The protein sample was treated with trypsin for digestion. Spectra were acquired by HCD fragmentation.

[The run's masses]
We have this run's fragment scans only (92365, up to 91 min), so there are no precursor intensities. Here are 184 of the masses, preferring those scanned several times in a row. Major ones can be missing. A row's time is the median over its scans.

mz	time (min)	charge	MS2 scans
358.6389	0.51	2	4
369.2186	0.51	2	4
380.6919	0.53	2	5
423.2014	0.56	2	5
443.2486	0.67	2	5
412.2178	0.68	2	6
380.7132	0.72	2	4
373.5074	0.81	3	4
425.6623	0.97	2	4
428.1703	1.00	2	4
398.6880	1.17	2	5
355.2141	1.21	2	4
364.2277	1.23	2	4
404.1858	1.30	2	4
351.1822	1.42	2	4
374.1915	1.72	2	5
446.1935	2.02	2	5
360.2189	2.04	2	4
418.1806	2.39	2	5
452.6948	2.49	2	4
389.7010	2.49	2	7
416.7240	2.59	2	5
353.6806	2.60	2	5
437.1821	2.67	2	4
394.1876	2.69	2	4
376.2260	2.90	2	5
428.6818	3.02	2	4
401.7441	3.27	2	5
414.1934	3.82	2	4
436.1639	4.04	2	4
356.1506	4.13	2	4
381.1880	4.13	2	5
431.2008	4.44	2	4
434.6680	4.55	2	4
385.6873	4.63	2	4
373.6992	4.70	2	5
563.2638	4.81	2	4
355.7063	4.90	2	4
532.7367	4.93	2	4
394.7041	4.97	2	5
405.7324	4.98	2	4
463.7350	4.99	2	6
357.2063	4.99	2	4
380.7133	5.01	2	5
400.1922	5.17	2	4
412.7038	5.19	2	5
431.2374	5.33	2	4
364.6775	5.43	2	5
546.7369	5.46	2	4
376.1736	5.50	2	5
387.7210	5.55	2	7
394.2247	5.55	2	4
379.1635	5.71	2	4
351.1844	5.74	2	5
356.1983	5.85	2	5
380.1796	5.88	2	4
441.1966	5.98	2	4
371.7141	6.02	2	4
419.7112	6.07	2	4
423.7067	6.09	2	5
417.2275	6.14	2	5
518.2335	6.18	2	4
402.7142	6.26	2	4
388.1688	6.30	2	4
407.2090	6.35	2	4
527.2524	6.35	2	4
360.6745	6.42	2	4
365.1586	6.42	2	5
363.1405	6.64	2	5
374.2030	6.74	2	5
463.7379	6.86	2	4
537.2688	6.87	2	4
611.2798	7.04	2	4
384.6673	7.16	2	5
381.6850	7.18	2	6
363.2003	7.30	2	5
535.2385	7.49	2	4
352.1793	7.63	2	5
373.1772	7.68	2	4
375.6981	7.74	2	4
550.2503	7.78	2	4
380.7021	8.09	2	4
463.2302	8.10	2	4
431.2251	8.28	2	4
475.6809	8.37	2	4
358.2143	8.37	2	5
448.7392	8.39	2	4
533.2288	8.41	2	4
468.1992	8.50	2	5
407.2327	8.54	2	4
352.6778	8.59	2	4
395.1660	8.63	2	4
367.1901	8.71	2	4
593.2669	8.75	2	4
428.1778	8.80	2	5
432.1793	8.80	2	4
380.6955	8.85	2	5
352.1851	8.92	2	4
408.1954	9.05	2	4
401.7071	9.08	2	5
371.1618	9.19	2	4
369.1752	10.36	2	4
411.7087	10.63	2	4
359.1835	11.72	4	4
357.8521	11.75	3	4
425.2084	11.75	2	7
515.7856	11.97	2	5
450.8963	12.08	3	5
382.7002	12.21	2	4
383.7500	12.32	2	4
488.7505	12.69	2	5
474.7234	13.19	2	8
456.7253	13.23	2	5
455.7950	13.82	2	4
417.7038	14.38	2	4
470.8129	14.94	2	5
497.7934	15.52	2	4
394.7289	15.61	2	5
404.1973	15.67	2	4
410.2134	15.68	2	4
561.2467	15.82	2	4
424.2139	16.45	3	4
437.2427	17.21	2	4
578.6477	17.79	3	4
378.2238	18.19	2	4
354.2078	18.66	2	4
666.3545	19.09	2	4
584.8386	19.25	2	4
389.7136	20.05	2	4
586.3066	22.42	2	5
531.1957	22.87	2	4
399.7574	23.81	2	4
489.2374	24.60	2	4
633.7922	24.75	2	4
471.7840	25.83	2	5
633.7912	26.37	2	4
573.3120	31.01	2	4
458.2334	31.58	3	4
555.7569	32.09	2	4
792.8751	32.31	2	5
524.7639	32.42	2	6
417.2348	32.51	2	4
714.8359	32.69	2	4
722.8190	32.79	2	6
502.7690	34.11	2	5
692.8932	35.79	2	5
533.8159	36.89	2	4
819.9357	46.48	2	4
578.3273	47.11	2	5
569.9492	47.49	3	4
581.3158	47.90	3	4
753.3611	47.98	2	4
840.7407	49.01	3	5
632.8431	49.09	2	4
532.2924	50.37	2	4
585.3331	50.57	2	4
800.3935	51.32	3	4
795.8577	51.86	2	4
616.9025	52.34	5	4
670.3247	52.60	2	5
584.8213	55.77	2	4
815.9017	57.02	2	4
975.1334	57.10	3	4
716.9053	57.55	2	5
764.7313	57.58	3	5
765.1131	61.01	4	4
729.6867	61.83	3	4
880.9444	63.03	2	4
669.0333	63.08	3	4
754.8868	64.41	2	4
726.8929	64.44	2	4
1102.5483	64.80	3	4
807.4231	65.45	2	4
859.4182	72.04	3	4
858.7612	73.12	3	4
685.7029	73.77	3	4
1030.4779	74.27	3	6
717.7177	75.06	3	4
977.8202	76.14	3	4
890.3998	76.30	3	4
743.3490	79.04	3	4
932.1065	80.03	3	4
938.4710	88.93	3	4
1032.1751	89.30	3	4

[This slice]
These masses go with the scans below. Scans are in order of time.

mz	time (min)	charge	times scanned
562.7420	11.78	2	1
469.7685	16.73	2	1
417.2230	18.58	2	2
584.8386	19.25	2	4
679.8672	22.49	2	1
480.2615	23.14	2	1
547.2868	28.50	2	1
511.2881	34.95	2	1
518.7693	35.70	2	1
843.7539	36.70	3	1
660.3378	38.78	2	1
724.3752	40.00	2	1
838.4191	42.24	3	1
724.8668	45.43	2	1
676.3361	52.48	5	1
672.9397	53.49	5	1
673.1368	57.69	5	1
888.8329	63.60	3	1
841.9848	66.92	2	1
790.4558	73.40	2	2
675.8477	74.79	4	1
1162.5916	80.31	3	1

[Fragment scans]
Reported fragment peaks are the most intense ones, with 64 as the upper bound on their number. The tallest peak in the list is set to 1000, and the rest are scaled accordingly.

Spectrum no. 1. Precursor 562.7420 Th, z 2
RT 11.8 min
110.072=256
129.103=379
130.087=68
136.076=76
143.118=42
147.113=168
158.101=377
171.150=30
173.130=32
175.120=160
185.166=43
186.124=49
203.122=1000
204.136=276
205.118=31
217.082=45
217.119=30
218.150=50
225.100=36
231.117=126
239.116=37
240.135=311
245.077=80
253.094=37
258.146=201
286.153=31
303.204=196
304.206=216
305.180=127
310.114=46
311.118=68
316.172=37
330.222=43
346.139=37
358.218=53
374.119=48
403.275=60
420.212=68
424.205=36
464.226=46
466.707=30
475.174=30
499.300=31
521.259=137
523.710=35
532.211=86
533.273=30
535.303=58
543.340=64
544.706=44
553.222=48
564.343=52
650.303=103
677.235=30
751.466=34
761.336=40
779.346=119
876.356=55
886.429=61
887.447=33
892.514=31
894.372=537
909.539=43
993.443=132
Fragment annotation: 147.113 -> y1; 218.150 -> y2; 305.180 -> y3; 420.212 -> y4; 521.259 -> y5; 650.303 -> y6; 779.346 -> y7; 894.372 -> y8; 993.443 -> y9; 231.117 -> b2; 346.139 -> b3; 129.103 -> y1-H2O; 130.087 -> y1-NH3; 761.336 -> y7-H2O; 876.356 -> y8-H2O; 203.122 -> a2; 217.082 -> internal TD; 245.077 -> internal DE; 374.119 -> internal DEE
Sequence: MVDEETDSAK
Confidence: confident

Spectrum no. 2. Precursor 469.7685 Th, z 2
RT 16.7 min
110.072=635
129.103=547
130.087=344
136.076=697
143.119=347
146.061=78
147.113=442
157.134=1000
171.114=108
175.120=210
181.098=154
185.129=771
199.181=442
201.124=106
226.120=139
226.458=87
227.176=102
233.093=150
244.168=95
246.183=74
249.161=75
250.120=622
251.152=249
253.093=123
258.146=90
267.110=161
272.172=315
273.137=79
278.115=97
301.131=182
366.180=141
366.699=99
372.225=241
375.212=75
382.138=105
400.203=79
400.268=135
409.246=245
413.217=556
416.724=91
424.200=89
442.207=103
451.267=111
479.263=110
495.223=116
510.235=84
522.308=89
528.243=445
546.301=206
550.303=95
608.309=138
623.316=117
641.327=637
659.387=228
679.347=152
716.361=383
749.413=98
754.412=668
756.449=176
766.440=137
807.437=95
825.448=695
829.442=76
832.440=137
Fragment annotation: 147.113 -> y1; 413.217 -> y3; 528.243 -> y4; 641.327 -> y5; 754.412 -> y6; 825.448 -> y7; 185.129 -> b2; 129.103 -> y1-H2O; 130.087 -> y1-NH3; 258.146 -> y2-H2O; 510.235 -> y4-H2O; 623.316 -> y5-H2O; 807.437 -> y7-H2O; 157.134 -> a2; 199.181 -> internal II-CO; 227.176 -> internal II; 253.093 -> internal DH; 267.110 -> internal HE; 366.180 -> internal IDH; 382.138 -> internal DHE; 479.263 -> internal IIDH; 495.223 -> internal IDHE; 110.072 -> imm(H)
Sequence: IAIIDHEK
Confidence: possible
Runners-up: IAILDHEK (possible)

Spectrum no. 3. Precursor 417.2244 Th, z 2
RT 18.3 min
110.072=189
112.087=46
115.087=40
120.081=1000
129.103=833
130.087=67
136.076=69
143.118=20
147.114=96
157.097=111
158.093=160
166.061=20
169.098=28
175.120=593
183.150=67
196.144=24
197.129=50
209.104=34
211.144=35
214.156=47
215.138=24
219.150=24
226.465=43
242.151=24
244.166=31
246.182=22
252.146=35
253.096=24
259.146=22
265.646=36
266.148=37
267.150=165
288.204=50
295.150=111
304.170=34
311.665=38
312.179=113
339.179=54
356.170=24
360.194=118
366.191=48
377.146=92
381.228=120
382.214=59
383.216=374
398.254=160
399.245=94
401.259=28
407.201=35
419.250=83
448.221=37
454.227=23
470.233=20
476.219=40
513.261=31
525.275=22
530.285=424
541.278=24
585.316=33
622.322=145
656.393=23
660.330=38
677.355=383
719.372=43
Fragment annotation: 175.120 -> y1; 312.179 -> y2; 383.216 -> y3; 530.285 -> y4; 265.646 -> y4(2+); 677.355 -> y5; 339.179 -> y5(2+); 157.097 -> b2; 304.170 -> b3; 158.093 -> y1-NH3; 295.150 -> y2-NH3; 366.191 -> y3-NH3; 513.261 -> y4-NH3; 660.330 -> y5-NH3; 129.103 -> a2; 209.104 -> internal AH; 356.170 -> internal FAH; 110.072 -> imm(H); 112.087 -> imm(R-NH3); 120.081 -> imm(F)
Sequence: GVFFAHR
Confidence: probable

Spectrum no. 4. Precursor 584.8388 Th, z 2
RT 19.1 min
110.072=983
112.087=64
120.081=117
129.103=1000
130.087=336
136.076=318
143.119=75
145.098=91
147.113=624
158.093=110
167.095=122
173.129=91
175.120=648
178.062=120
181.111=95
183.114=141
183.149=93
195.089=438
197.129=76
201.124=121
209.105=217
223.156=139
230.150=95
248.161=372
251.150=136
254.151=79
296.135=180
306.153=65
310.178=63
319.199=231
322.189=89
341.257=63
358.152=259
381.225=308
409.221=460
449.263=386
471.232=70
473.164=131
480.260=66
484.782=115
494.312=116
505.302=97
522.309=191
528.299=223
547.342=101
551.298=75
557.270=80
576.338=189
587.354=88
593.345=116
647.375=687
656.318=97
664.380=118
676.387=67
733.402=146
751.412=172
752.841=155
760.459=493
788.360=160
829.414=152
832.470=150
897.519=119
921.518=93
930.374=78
Fragment annotation: 147.113 -> y1; 248.161 -> y2; 319.199 -> y3; 505.302 -> y5; 576.338 -> y6; 647.375 -> y7; 760.459 -> y8; 897.519 -> y9; 449.263 -> y9(2+); 484.782 -> y10(2+); 528.299 -> y11(2+); 201.124 -> b2; 409.221 -> b4; 522.309 -> b5; 593.345 -> b6; 664.380 -> b7; 751.412 -> b8; 921.518 -> b10; 129.103 -> y1-H2O; 130.087 -> y1-NH3; 230.150 -> y2-H2O; 183.114 -> b2-H2O; 254.151 -> b3-H2O; 733.402 -> b8-H2O; 832.470 -> b9-H2O; 173.129 -> a2; 381.225 -> a4; 494.312 -> a5; 209.105 -> internal AH; 223.156 -> internal HI-CO; 251.150 -> internal HI; 296.135 -> internal SAH; 322.189 -> internal AHI; 110.072 -> imm(H)
Sequence: ISAHIAASVATK
Confidence: confident

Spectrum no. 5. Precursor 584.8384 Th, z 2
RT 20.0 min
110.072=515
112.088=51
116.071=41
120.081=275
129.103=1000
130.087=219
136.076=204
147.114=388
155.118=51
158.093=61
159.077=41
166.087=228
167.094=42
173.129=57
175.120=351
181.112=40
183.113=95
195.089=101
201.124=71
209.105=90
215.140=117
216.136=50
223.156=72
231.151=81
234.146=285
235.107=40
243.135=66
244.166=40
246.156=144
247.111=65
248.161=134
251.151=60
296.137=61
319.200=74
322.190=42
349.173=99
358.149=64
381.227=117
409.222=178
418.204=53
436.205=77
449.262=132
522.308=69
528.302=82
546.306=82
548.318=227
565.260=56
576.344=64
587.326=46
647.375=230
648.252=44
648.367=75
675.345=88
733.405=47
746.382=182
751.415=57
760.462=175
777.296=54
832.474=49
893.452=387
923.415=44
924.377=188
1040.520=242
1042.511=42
Same precursor as scan 4. The peaks in common include scan 4's y1, y2, y3, y6, y7, y8, y9(2+) and y11(2+).
Fragment annotation: 147.114 -> y1; 248.161 -> y2; 319.200 -> y3; 576.344 -> y6; 647.375 -> y7; 760.462 -> y8; 449.262 -> y9(2+); 528.302 -> y11(2+); 201.124 -> b2; 409.222 -> b4; 522.308 -> b5; 751.415 -> b8; 129.103 -> y1-H2O; 130.087 -> y1-NH3; 183.113 -> b2-H2O; 733.405 -> b8-H2O; 832.474 -> b9-H2O; 173.129 -> a2; 244.166 -> a3; 381.227 -> a4; 296.137 -> internal SAH; 322.190 -> internal AHI; 110.072 -> imm(H)
Sequence: ISAHIAASVATK
Confidence: confident

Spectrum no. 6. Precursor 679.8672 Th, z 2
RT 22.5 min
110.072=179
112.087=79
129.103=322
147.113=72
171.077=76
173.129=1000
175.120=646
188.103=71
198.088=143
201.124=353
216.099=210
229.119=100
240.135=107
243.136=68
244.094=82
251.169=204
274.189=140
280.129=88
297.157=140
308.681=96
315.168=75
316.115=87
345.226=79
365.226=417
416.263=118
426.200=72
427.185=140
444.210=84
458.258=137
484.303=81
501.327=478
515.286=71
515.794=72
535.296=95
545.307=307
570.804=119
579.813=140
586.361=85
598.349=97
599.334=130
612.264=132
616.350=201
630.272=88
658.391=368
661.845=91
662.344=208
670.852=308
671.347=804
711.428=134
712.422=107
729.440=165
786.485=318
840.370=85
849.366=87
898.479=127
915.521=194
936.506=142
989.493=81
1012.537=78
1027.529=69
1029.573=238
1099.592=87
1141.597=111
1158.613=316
Fragment annotation: 175.120 -> y1; 416.263 -> y3; 545.307 -> y4; 658.391 -> y5; 786.485 -> y6; 915.521 -> y7; 1029.573 -> y8; 515.286 -> y8(2+); 1158.613 -> y9; 579.813 -> y9(2+); 201.124 -> b2; 444.210 -> b4; 1012.537 -> y8-NH3; 1141.597 -> y9-NH3; 570.804 -> y9-H2O(2+); 426.200 -> b4-H2O; 427.185 -> b4-NH3; 173.129 -> a2; 216.099 -> internal EN-CO; 243.136 -> internal IE; 244.094 -> internal EN; 112.087 -> imm(R-NH3)
Sequence: SIENEKIELQR
Confidence: confident

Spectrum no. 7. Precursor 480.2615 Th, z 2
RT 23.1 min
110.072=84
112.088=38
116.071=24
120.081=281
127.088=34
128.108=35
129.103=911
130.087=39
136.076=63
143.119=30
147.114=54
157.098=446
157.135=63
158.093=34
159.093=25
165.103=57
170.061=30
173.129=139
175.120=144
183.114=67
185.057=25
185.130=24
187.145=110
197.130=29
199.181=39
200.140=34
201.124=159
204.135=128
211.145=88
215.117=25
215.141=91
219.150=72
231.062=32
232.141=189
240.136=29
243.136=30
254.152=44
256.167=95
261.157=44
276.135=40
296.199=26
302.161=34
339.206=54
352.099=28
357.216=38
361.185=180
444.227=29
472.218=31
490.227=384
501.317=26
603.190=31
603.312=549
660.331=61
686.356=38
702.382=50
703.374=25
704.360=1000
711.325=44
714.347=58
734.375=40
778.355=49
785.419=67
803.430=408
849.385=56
Fragment annotation: 175.120 -> y1; 232.141 -> y2; 361.185 -> y3; 490.227 -> y4; 603.312 -> y5; 302.161 -> y5(2+); 704.360 -> y6; 803.430 -> y7; 157.098 -> b2; 256.167 -> b3; 357.216 -> b4; 158.093 -> y1-NH3; 215.117 -> y2-NH3; 472.218 -> y4-H2O; 686.356 -> y6-H2O; 339.206 -> b4-H2O; 129.103 -> a2; 173.129 -> internal VT-CO; 183.114 -> internal VT-H2O; 187.145 -> internal TL-CO; 197.130 -> internal TL-H2O; 201.124 -> internal VT; 215.141 -> internal TL; 243.136 -> internal LE; 112.088 -> imm(R-NH3)
Sequence: GVVTLEEGR
Confidence: confident

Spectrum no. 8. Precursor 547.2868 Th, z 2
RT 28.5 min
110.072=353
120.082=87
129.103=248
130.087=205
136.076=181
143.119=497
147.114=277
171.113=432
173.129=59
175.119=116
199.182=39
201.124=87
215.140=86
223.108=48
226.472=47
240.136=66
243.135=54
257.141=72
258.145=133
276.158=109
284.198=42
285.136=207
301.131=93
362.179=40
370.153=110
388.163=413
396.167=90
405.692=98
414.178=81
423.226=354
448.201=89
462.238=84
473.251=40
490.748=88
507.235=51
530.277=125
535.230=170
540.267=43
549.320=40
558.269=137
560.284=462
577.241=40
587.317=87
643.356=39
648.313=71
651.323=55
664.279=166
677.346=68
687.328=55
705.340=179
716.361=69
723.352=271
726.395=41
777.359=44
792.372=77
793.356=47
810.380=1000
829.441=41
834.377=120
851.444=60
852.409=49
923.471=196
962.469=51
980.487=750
Fragment annotation: 147.114 -> y1; 276.158 -> y2; 423.226 -> y3; 560.284 -> y4; 723.352 -> y5; 362.179 -> y5(2+); 810.380 -> y6; 405.692 -> y6(2+); 923.471 -> y7; 462.238 -> y7(2+); 980.487 -> y8; 490.748 -> y8(2+); 171.113 -> b2; 284.198 -> b3; 129.103 -> y1-H2O; 130.087 -> y1-NH3; 258.145 -> y2-H2O; 705.340 -> y5-H2O; 792.372 -> y6-H2O; 793.356 -> y6-NH3; 962.469 -> y8-H2O; 143.119 -> a2; 173.129 -> internal IS-CO; 201.124 -> internal IS; 257.141 -> internal HF-CO; 285.136 -> internal HF; 301.131 -> internal YH; 370.153 -> internal SYH-H2O; 388.163 -> internal SYH; 396.167 -> internal HFE-H2O; 414.178 -> internal HFE; 448.201 -> internal YHF; 535.230 -> internal SYHF; 577.241 -> internal YHFE; 110.072 -> imm(H); 120.082 -> imm(F); 136.076 -> imm(Y)
Sequence: LGISYHFEK
Confidence: confident

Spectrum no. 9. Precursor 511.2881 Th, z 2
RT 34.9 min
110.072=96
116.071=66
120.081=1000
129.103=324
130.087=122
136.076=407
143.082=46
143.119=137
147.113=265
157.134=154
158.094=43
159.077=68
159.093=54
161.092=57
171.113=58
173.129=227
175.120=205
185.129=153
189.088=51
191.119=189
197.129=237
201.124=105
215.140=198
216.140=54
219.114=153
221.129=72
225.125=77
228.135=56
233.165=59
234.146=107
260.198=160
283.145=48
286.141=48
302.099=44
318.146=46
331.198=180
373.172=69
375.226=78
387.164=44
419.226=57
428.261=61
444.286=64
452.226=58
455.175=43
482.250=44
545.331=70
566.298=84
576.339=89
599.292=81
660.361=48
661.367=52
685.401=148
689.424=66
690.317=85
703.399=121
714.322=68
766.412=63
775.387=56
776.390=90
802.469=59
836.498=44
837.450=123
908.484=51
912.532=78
Fragment annotation: 147.113 -> y1; 234.146 -> y2; 419.226 -> y5; 566.298 -> y6; 766.412 -> y8; 837.450 -> y9; 908.484 -> y10; 185.129 -> b2; 129.103 -> y1-H2O; 130.087 -> y1-NH3; 661.367 -> y7-H2O; 157.134 -> a2; 120.081 -> imm(F)
Sequence: LAASLFGGASK
Confidence: confident

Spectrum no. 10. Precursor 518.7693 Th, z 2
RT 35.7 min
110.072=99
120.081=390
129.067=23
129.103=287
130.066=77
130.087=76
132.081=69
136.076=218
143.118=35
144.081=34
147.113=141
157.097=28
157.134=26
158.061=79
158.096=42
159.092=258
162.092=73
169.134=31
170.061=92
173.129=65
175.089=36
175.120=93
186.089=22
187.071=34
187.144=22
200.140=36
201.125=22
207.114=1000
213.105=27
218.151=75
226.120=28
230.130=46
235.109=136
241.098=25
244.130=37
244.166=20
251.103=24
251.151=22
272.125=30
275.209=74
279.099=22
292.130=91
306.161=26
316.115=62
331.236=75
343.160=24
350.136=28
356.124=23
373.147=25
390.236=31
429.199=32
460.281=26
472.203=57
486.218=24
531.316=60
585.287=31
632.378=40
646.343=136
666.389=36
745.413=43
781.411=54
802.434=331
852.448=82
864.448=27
Fragment annotation: 147.113 -> y1; 218.151 -> y2; 331.236 -> y3; 460.281 -> y4; 531.316 -> y5; 646.343 -> y6; 745.413 -> y7; 802.434 -> y8; 235.109 -> b2; 292.130 -> b3; 129.103 -> y1-H2O; 130.087 -> y1-NH3; 200.140 -> y2-H2O; 201.125 -> y2-NH3; 207.114 -> a2; 157.097 -> internal GV; 187.071 -> internal DA; 272.125 -> internal GVD; 316.115 -> internal DAE; 429.199 -> internal DAEL; 120.081 -> imm(F)
Sequence: SFGVDAELAK
Confidence: confident

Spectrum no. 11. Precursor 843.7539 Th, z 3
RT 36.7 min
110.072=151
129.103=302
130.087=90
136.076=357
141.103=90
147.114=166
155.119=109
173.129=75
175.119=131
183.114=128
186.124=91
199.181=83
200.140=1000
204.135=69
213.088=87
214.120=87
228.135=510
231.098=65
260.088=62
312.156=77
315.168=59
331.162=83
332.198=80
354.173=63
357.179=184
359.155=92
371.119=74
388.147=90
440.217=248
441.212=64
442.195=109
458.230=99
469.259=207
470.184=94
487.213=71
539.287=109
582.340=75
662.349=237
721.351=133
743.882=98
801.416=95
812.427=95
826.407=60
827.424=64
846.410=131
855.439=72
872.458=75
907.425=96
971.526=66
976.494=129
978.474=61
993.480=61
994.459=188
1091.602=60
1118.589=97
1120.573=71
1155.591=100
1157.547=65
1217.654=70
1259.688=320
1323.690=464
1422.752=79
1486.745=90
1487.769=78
Fragment annotation: 147.114 -> y1; 204.135 -> y2; 332.198 -> y3; 469.259 -> y4; 582.340 -> y5; 1155.591 -> y10; 1323.690 -> y12; 662.349 -> y12(2+); 1486.745 -> y13; 743.882 -> y13(2+); 228.135 -> b2; 357.179 -> b3; 458.230 -> b4; 129.103 -> y1-H2O; 130.087 -> y1-NH3; 186.124 -> y2-H2O; 315.168 -> y3-NH3; 1091.602 -> y10-CH4SO; 1259.688 -> y12-CH4SO; 1422.752 -> y13-CH4SO; 978.474 -> y18-NH3(2+); 440.217 -> b4-H2O; 539.287 -> b5-H2O; 200.140 -> a2; 213.088 -> internal ET-H2O; 231.098 -> internal ET; 260.088 -> internal GSD; 359.155 -> internal GSDV; 388.147 -> internal QGSD; 110.072 -> imm(H); 136.076 -> imm(Y)
Sequence: NIETVQGSDVYPAGQQM[Oxidation]LIHQGK
Confidence: confident

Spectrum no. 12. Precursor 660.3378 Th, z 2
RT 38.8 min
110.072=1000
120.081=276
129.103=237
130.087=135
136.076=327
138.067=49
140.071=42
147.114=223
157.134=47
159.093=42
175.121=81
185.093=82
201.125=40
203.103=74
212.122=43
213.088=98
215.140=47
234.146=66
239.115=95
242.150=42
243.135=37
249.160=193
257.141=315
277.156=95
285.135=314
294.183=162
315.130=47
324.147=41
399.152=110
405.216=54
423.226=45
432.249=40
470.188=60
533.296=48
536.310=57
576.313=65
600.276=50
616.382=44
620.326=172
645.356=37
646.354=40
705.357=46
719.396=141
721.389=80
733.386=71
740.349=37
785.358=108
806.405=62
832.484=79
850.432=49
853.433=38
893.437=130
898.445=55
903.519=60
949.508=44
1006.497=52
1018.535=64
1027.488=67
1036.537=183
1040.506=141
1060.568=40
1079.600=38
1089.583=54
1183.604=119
Fragment annotation: 147.114 -> y1; 432.249 -> y4; 533.296 -> y5; 620.326 -> y6; 719.396 -> y7; 832.484 -> y8; 903.519 -> y9; 1089.583 -> y11; 129.103 -> y1-H2O; 130.087 -> y1-NH3; 213.088 -> b2-H2O; 399.152 -> b4-H2O; 470.188 -> b5-H2O; 203.103 -> a2
Sequence: ETADALVSTGLDK
Confidence: confident
Looks chimeric with: HFSVEGQLEFK [z=2] - 285.135 -> b2; 294.183 -> y2; 423.226 -> y3; 536.310 -> y4; 600.276 -> b5; 721.389 -> y6; 785.358 -> b7; 850.432 -> y7; 898.445 -> b8; 949.508 -> y8; 1027.488 -> b9; 1036.537 -> y9; 1183.604 -> y10

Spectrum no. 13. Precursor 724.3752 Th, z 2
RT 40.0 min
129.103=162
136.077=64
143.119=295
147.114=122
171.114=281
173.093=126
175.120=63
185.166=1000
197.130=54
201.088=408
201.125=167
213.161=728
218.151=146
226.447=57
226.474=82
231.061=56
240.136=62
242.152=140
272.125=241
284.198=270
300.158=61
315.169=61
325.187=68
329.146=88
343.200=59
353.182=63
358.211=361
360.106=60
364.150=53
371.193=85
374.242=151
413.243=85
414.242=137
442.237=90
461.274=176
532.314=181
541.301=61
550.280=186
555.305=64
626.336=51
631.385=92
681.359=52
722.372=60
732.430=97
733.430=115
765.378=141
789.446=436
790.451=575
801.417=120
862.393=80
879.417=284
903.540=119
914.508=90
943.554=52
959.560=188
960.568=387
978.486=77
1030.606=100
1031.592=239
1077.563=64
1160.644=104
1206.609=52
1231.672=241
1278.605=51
Fragment annotation: 147.114 -> y1; 358.211 -> y3; 801.417 -> y7; 914.508 -> y8; 1077.563 -> y9; 1206.609 -> y10; 171.114 -> b2; 242.152 -> b3; 371.193 -> b4; 129.103 -> y1-H2O; 353.182 -> b4-H2O; 143.119 -> a2; 343.200 -> a4; 136.077 -> imm(Y)
Sequence: AVAEYLSQDLPNK
Confidence: confident

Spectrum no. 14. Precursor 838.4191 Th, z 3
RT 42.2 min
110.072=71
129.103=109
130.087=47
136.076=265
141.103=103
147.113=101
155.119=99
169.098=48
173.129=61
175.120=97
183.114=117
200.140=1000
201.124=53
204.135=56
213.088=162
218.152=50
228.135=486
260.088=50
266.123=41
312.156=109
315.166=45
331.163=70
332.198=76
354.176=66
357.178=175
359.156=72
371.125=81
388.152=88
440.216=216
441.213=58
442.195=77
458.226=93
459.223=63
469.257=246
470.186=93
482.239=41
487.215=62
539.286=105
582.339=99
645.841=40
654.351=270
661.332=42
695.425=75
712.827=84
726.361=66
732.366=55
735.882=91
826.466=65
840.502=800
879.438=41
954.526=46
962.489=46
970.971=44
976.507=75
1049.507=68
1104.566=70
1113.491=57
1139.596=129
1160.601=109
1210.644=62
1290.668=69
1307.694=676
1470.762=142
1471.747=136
Relative to scan 11, this peptide measures about 16.00 Da lighter. Shared peaks include scan 11's b2, b3, b4, y1, y2, y3, y4 and y5. Shifted by that mass, divided by the ion's charge: that scan's y10 to 1139.596, y12 to 1307.694, y12(2+) to 654.351, y13 to 1470.762, y13(2+) to 735.882.
Fragment annotation: 147.113 -> y1; 204.135 -> y2; 332.198 -> y3; 469.257 -> y4; 582.339 -> y5; 695.425 -> y6; 826.466 -> y7; 954.526 -> y8; 1139.596 -> y10; 1210.644 -> y11; 1307.694 -> y12; 654.351 -> y12(2+); 1470.762 -> y13; 735.882 -> y13(2+); 228.135 -> b2; 357.178 -> b3; 458.226 -> b4; 129.103 -> y1-H2O; 130.087 -> y1-NH3; 315.166 -> y3-NH3; 1290.668 -> y12-NH3; 645.841 -> y12-NH3(2+); 440.216 -> b4-H2O; 539.286 -> b5-H2O; 200.140 -> a2; 141.103 -> internal PA-CO; 169.098 -> internal PA; 173.129 -> internal TV-CO; 183.114 -> internal TV-H2O; 201.124 -> internal TV; 260.088 -> internal GSD; 354.176 -> internal PAGQ; 359.156 -> internal GSDV; 482.239 -> internal PAGQQ; 110.072 -> imm(H); 136.076 -> imm(Y)
Sequence: NIETVQGSDVYPAGQQMLIHQGK
Confidence: confident

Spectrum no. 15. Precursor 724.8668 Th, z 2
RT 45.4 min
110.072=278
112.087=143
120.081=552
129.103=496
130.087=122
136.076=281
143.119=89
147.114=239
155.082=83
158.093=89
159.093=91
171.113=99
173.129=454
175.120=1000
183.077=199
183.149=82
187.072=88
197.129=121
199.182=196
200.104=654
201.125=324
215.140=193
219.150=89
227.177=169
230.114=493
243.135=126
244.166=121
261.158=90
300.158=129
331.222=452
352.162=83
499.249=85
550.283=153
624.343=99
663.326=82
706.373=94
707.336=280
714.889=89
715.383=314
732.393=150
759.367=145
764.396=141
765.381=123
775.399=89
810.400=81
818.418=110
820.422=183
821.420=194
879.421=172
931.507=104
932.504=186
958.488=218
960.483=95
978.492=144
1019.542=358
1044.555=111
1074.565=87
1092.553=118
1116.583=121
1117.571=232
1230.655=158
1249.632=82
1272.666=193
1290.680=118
Fragment annotation: 175.120 -> y1; 732.393 -> y6; 932.504 -> y8; 1019.542 -> y9; 158.093 -> y1-NH3; 112.087 -> imm(R-NH3)
Sequence: GGESVSSISIDELR
Confidence: probable

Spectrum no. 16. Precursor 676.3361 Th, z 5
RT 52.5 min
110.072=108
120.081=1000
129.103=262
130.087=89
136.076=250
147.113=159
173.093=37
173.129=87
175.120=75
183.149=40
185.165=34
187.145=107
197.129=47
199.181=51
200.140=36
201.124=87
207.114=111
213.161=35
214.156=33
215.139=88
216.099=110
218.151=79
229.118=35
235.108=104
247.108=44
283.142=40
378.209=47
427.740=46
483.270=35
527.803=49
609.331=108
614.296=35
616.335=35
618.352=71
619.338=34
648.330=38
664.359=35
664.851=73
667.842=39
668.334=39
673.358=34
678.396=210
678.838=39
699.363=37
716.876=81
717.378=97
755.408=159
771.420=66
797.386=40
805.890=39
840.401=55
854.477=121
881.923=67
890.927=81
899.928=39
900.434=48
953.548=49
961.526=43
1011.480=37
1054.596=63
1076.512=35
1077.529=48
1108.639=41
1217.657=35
Fragment annotation: 147.113 -> y1; 218.151 -> y2; 618.352 -> y6; 755.408 -> y7; 378.209 -> y7(2+); 854.477 -> y8; 427.740 -> y8(2+); 953.548 -> y9; 1054.596 -> y10; 527.803 -> y10(2+); 1217.657 -> y11; 609.331 -> y11(2+); 673.358 -> y12(2+); 716.876 -> y13(2+); 1077.529 -> y29(3+); 235.108 -> b2; 648.330 -> b6; 805.890 -> b14(2+); 899.928 -> b16(2+); 129.103 -> y1-H2O; 130.087 -> y1-NH3; 200.140 -> y2-H2O; 201.124 -> y2-NH3; 664.359 -> y12-H2O(2+); 664.851 -> y12-NH3(2+); 797.386 -> b14-NH3(2+); 840.401 -> b15-H2O(2+); 890.927 -> b16-H2O(2+); 207.114 -> a2; 216.099 -> internal SQ; 229.118 -> internal IN[Deamidated]; 110.072 -> imm(H); 120.081 -> imm(F); 136.076 -> imm(Y); 717.378 -> y13(2+)+i; 900.434 -> b16(2+)+i
Sequence: FSIN[Deamidated]GKPIYHFM[Oxidation]GTSTFSQYTVVHDVSVAK
Confidence: likely
Runners-up: FSIN[Deamidated]GKP[Oxidation]IYHFMGTSTFSQYTVVHDVSVAK (unlikely); FSIN[Deamidated]GKPIYH[Oxidation]FMGTSTFSQYTVVHDVSVAK (unlikely)

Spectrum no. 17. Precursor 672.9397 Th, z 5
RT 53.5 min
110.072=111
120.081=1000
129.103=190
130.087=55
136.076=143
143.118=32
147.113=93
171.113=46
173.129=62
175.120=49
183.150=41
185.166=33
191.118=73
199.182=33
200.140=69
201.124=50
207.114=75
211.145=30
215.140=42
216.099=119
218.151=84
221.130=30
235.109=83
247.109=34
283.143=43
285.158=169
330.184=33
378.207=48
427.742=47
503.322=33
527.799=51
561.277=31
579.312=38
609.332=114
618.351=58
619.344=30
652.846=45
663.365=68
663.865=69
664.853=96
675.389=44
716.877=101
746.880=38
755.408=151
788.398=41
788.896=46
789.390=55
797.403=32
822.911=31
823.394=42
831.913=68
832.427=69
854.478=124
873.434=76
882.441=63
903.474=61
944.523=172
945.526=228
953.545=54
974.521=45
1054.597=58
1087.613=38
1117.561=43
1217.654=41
Fragment annotation: 147.113 -> y1; 218.151 -> y2; 503.322 -> y5; 618.351 -> y6; 755.408 -> y7; 378.207 -> y7(2+); 854.478 -> y8; 427.742 -> y8(2+); 953.545 -> y9; 1054.597 -> y10; 527.799 -> y10(2+); 1217.654 -> y11; 609.332 -> y11(2+); 716.877 -> y13(2+); 235.109 -> b2; 579.312 -> b10(2+); 652.846 -> b11(2+); 746.880 -> b13(2+); 797.403 -> b14(2+); 129.103 -> y1-H2O; 130.087 -> y1-NH3; 200.140 -> y2-H2O; 201.124 -> y2-NH3; 664.853 -> y12-NH3(2+); 832.427 -> y15-NH3(2+); 330.184 -> b3-H2O; 788.398 -> b14-H2O(2+); 831.913 -> b15-H2O(2+); 882.441 -> b16-H2O(2+); 207.114 -> a2; 143.118 -> internal VA-CO; 171.113 -> internal VA; 183.150 -> internal PI-CO; 211.145 -> internal PI; 216.099 -> internal SQ; 285.158 -> internal ING; 110.072 -> imm(H); 120.081 -> imm(F); 136.076 -> imm(Y); 788.896 -> b14-H2O(2+)+i
Sequence: FSINGKPIYHFMGTSTFSQYTVVHDVSVAK
Confidence: confident

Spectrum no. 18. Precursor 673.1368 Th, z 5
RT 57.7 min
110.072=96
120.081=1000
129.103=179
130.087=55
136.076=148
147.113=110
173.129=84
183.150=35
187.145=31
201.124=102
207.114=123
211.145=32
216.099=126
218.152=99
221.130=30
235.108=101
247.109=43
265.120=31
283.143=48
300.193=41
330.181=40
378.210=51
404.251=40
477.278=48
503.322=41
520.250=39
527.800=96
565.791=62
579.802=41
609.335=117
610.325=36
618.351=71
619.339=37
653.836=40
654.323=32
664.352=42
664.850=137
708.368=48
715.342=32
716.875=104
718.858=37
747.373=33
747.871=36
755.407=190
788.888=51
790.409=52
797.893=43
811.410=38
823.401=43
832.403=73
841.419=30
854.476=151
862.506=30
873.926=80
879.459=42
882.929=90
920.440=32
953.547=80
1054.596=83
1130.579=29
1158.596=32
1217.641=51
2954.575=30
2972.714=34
Against scan 17, this peptide measures about 0.99 Da heavier. The peaks in common include scan 17's y7(2+), y8, y9, y10, y10(2+), y11, y11(2+) and y13(2+). Moved by the same mass, divided by the ion's charge: that scan's b10(2+) to 579.802, b13(2+) to 747.373, b14(2+) to 797.893.
Fragment annotation: 147.113 -> y1; 218.152 -> y2; 404.251 -> y4; 503.322 -> y5; 618.351 -> y6; 755.407 -> y7; 378.210 -> y7(2+); 854.476 -> y8; 953.547 -> y9; 477.278 -> y9(2+); 1054.596 -> y10; 527.800 -> y10(2+); 1217.641 -> y11; 609.335 -> y11(2+); 716.875 -> y13(2+); 790.409 -> y14(2+); 235.108 -> b2; 520.250 -> b5; 1158.596 -> b10; 579.802 -> b10(2+); 718.858 -> b12(2+); 747.373 -> b13(2+); 797.893 -> b14(2+); 841.419 -> b15(2+); 129.103 -> y1-H2O; 130.087 -> y1-NH3; 201.124 -> y2-NH3; 300.193 -> y3-NH3; 664.352 -> y12-H2O(2+); 664.850 -> y12-NH3(2+); 708.368 -> y13-NH3(2+); 330.181 -> b3-H2O; 788.888 -> b14-H2O(2+); 832.403 -> b15-H2O(2+); 882.929 -> b16-H2O(2+); 207.114 -> a2; 183.150 -> internal PI-CO; 211.145 -> internal PI; 216.099 -> internal SQ; 247.109 -> internal YT-H2O; 265.120 -> internal YT; 110.072 -> imm(H); 120.081 -> imm(F); 136.076 -> imm(Y); 747.871 -> b13(2+)+i
Sequence: FSIN[Deamidated]GKPIYHFMGTSTFSQYTVVHDVSVAK
Confidence: probable

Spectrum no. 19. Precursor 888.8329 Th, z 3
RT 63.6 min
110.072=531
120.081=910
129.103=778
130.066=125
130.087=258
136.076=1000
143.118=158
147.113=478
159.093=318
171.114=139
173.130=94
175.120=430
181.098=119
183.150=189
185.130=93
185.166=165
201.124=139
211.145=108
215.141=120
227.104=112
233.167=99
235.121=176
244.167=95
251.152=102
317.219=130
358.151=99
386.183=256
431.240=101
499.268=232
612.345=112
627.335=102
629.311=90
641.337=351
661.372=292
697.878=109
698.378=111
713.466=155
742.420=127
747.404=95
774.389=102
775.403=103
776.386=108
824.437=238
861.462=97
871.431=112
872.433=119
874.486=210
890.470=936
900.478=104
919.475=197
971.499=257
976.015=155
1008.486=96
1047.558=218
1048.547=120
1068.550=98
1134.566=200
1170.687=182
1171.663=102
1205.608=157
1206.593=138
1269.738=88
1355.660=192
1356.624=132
Fragment annotation: 147.113 -> y1; 317.219 -> y3; 713.466 -> y7; 1170.687 -> y11; 1269.738 -> y12; 900.478 -> b9; 1047.558 -> b10; 641.337 -> b12(2+); 697.878 -> b13(2+); 747.404 -> b14(2+); 919.475 -> b17(2+); 976.015 -> b18(2+); 129.103 -> y1-H2O; 130.087 -> y1-NH3; 110.072 -> imm(H); 120.081 -> imm(F); 698.378 -> b13(2+)+i
Sequence: KAGQSIESVFPHLVTQDLPSLVAVK isolated at M+1
Confidence: probable

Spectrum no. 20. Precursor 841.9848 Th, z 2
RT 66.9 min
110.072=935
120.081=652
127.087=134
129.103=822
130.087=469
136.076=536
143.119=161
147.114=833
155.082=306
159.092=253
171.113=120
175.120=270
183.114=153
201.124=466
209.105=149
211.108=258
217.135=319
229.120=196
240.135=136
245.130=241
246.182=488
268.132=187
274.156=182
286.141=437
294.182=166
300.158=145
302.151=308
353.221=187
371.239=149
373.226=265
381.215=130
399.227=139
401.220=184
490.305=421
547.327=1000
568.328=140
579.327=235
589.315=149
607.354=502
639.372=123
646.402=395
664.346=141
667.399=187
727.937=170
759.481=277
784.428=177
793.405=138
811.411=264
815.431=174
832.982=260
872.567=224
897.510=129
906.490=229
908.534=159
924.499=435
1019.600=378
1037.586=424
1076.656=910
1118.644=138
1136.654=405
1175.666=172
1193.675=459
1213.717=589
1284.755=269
Fragment annotation: 147.114 -> y1; 246.182 -> y2; 490.305 -> y4; 547.327 -> y5; 646.402 -> y6; 759.481 -> y7; 872.567 -> y8; 1076.656 -> y10; 1213.717 -> y11; 1284.755 -> y12; 727.937 -> y14(2+); 229.120 -> b2; 286.141 -> b3; 399.227 -> b4; 664.346 -> b7; 811.411 -> b8; 924.499 -> b9; 1037.586 -> b10; 1136.654 -> b11; 1193.675 -> b12; 129.103 -> y1-H2O; 130.087 -> y1-NH3; 211.108 -> b2-H2O; 268.132 -> b3-H2O; 381.215 -> b4-H2O; 589.315 -> b6-H2O; 793.405 -> b8-H2O; 906.490 -> b9-H2O; 1118.644 -> b11-H2O; 1175.666 -> b12-H2O; 201.124 -> a2; 832.982 -> p-H2O(2+); 127.087 -> internal GP-CO; 143.119 -> internal GL-CO; 155.082 -> internal GP; 171.113 -> internal GL; 209.105 -> internal AH; 217.135 -> internal PF-CO; 245.130 -> internal PF; 302.151 -> internal GPF; 401.220 -> internal VGPF; 110.072 -> imm(H); 120.081 -> imm(F)
Sequence: EVGLAHGFLLVGPFVK
Confidence: possible
Runners-up: EVGLAHGFLIVGPFVK (possible)

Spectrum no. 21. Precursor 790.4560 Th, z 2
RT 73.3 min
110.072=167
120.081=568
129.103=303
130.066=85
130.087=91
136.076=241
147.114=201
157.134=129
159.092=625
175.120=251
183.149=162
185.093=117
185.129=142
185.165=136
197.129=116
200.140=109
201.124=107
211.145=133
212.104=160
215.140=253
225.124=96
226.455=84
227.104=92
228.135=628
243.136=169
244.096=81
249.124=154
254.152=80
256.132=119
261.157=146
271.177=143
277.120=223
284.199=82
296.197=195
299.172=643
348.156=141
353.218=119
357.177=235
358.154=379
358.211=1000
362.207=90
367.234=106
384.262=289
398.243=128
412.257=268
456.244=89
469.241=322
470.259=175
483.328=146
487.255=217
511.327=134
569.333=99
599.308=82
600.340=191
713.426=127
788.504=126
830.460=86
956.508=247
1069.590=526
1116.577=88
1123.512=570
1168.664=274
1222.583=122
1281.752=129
Fragment annotation: 147.114 -> y1; 261.157 -> y2; 358.211 -> y3; 487.255 -> y4; 600.340 -> y5; 713.426 -> y6; 956.508 -> y8; 1069.590 -> y9; 1168.664 -> y10; 1281.752 -> y11; 228.135 -> b3; 299.172 -> b4; 412.257 -> b5; 511.327 -> b6; 129.103 -> y1-H2O; 130.087 -> y1-NH3; 469.241 -> y4-H2O; 200.140 -> a3; 271.177 -> a4; 384.262 -> a5; 284.199 -> internal ALV; 357.177 -> internal INE; 456.244 -> internal VINE
Sequence: GGIALVINEILEPNK
Confidence: confident

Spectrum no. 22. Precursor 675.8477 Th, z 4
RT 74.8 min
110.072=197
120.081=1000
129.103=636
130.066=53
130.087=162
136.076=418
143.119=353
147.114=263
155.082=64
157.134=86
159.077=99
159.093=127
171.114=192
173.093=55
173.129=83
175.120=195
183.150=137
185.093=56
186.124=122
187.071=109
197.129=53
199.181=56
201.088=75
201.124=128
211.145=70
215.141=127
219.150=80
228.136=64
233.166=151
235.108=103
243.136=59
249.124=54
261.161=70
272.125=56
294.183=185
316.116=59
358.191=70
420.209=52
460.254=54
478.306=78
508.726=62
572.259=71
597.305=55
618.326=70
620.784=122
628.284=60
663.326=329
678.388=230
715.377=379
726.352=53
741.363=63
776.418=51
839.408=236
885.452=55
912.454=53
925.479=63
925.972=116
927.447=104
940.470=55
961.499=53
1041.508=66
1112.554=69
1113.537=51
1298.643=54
Fragment annotation: 175.120 -> y1; 460.254 -> y4; 618.326 -> y6; 715.377 -> y7; 358.191 -> y7(2+); 628.284 -> b5; 741.363 -> b6; 1112.554 -> b21-NH3(2+); 235.108 -> a2; 228.136 -> internal AVG; 110.072 -> imm(H); 120.081 -> imm(F)
Sequence: DFIHDIGEKIEEAVGFGKPSADVAR
Confidence: probable

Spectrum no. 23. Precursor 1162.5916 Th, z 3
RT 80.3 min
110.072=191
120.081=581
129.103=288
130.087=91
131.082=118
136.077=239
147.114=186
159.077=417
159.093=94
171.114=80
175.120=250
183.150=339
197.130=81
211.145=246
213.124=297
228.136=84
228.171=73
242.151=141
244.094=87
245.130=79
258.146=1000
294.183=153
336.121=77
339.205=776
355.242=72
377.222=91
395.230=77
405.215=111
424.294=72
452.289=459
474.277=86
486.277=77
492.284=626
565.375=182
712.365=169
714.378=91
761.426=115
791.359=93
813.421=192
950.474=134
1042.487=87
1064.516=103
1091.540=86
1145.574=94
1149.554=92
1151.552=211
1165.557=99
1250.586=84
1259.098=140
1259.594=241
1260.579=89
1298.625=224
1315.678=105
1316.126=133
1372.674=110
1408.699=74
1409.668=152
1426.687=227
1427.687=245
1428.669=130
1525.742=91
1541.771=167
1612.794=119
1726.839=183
Fragment annotation: 147.114 -> y1; 294.183 -> y2; 395.230 -> y3; 492.284 -> y4; 712.365 -> y6; 813.421 -> y7; 950.474 -> y8; 1064.516 -> y9; 1151.552 -> y10; 1298.625 -> y11; 1426.687 -> y12; 1525.742 -> y13; 1612.794 -> y14; 1726.839 -> y15; 1091.540 -> y19(2+); 1259.098 -> y22(2+); 159.077 -> b2; 258.146 -> b3; 405.215 -> b4; 129.103 -> y1-H2O; 130.087 -> y1-NH3; 377.222 -> y3-H2O; 474.277 -> y4-H2O; 1409.668 -> y12-NH3; 1250.586 -> y22-NH3(2+); 1427.687 -> y25-NH3(2+); 131.082 -> a2; 171.114 -> internal AV; 183.150 -> internal PL-CO; 211.145 -> internal PL; 228.136 -> internal IN; 242.151 -> internal LQ; 244.094 -> internal DQ; 245.130 -> internal FP; 336.121 -> internal GYD; 339.205 -> internal PLQ; 452.289 -> internal PLQL; 486.277 -> internal FPLQ; 565.375 -> internal PLQLL; 110.072 -> imm(H); 120.081 -> imm(F); 136.077 -> imm(Y); 1259.594 -> y22(2+)+i
Sequence: SAVFPLQLLGYDVDQINSVQFSNHTGYPTFK
Confidence: probable

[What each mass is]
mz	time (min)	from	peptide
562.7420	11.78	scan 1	MVDEETDSAK
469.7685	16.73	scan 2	IAIIDHEK (I or L uncertain)
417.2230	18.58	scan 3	GVFFAHR
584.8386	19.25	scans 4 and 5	ISAHIAASVATK
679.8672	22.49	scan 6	SIENEKIELQR
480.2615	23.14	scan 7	GVVTLEEGR
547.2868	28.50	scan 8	LGISYHFEK
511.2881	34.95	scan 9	LAASLFGGASK
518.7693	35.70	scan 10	SFGVDAELAK
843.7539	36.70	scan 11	NIETVQGSDVYPAGQQM[Oxidation]LIHQGK
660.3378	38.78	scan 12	ETADALVSTGLDK
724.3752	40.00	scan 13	AVAEYLSQDLPNK
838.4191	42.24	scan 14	NIETVQGSDVYPAGQQMLIHQGK
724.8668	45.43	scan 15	GGESVSSISIDELR
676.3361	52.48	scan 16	FSIN[Deamidated]GKPIYHFM[Oxidation]GTSTFSQYTVVHDVSVAK (site uncertain)
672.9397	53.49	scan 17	FSINGKPIYHFMGTSTFSQYTVVHDVSVAK
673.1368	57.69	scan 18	FSIN[Deamidated]GKPIYHFMGTSTFSQYTVVHDVSVAK
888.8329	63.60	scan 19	KAGQSIESVFPHLVTQDLPSLVAVK isolated at M+1
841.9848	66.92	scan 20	EVGLAHGFLLVGPFVK (I or L uncertain)
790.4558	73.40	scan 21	GGIALVINEILEPNK
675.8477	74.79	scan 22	DFIHDIGEKIEEAVGFGKPSADVAR
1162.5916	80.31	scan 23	SAVFPLQLLGYDVDQINSVQFSNHTGYPTFK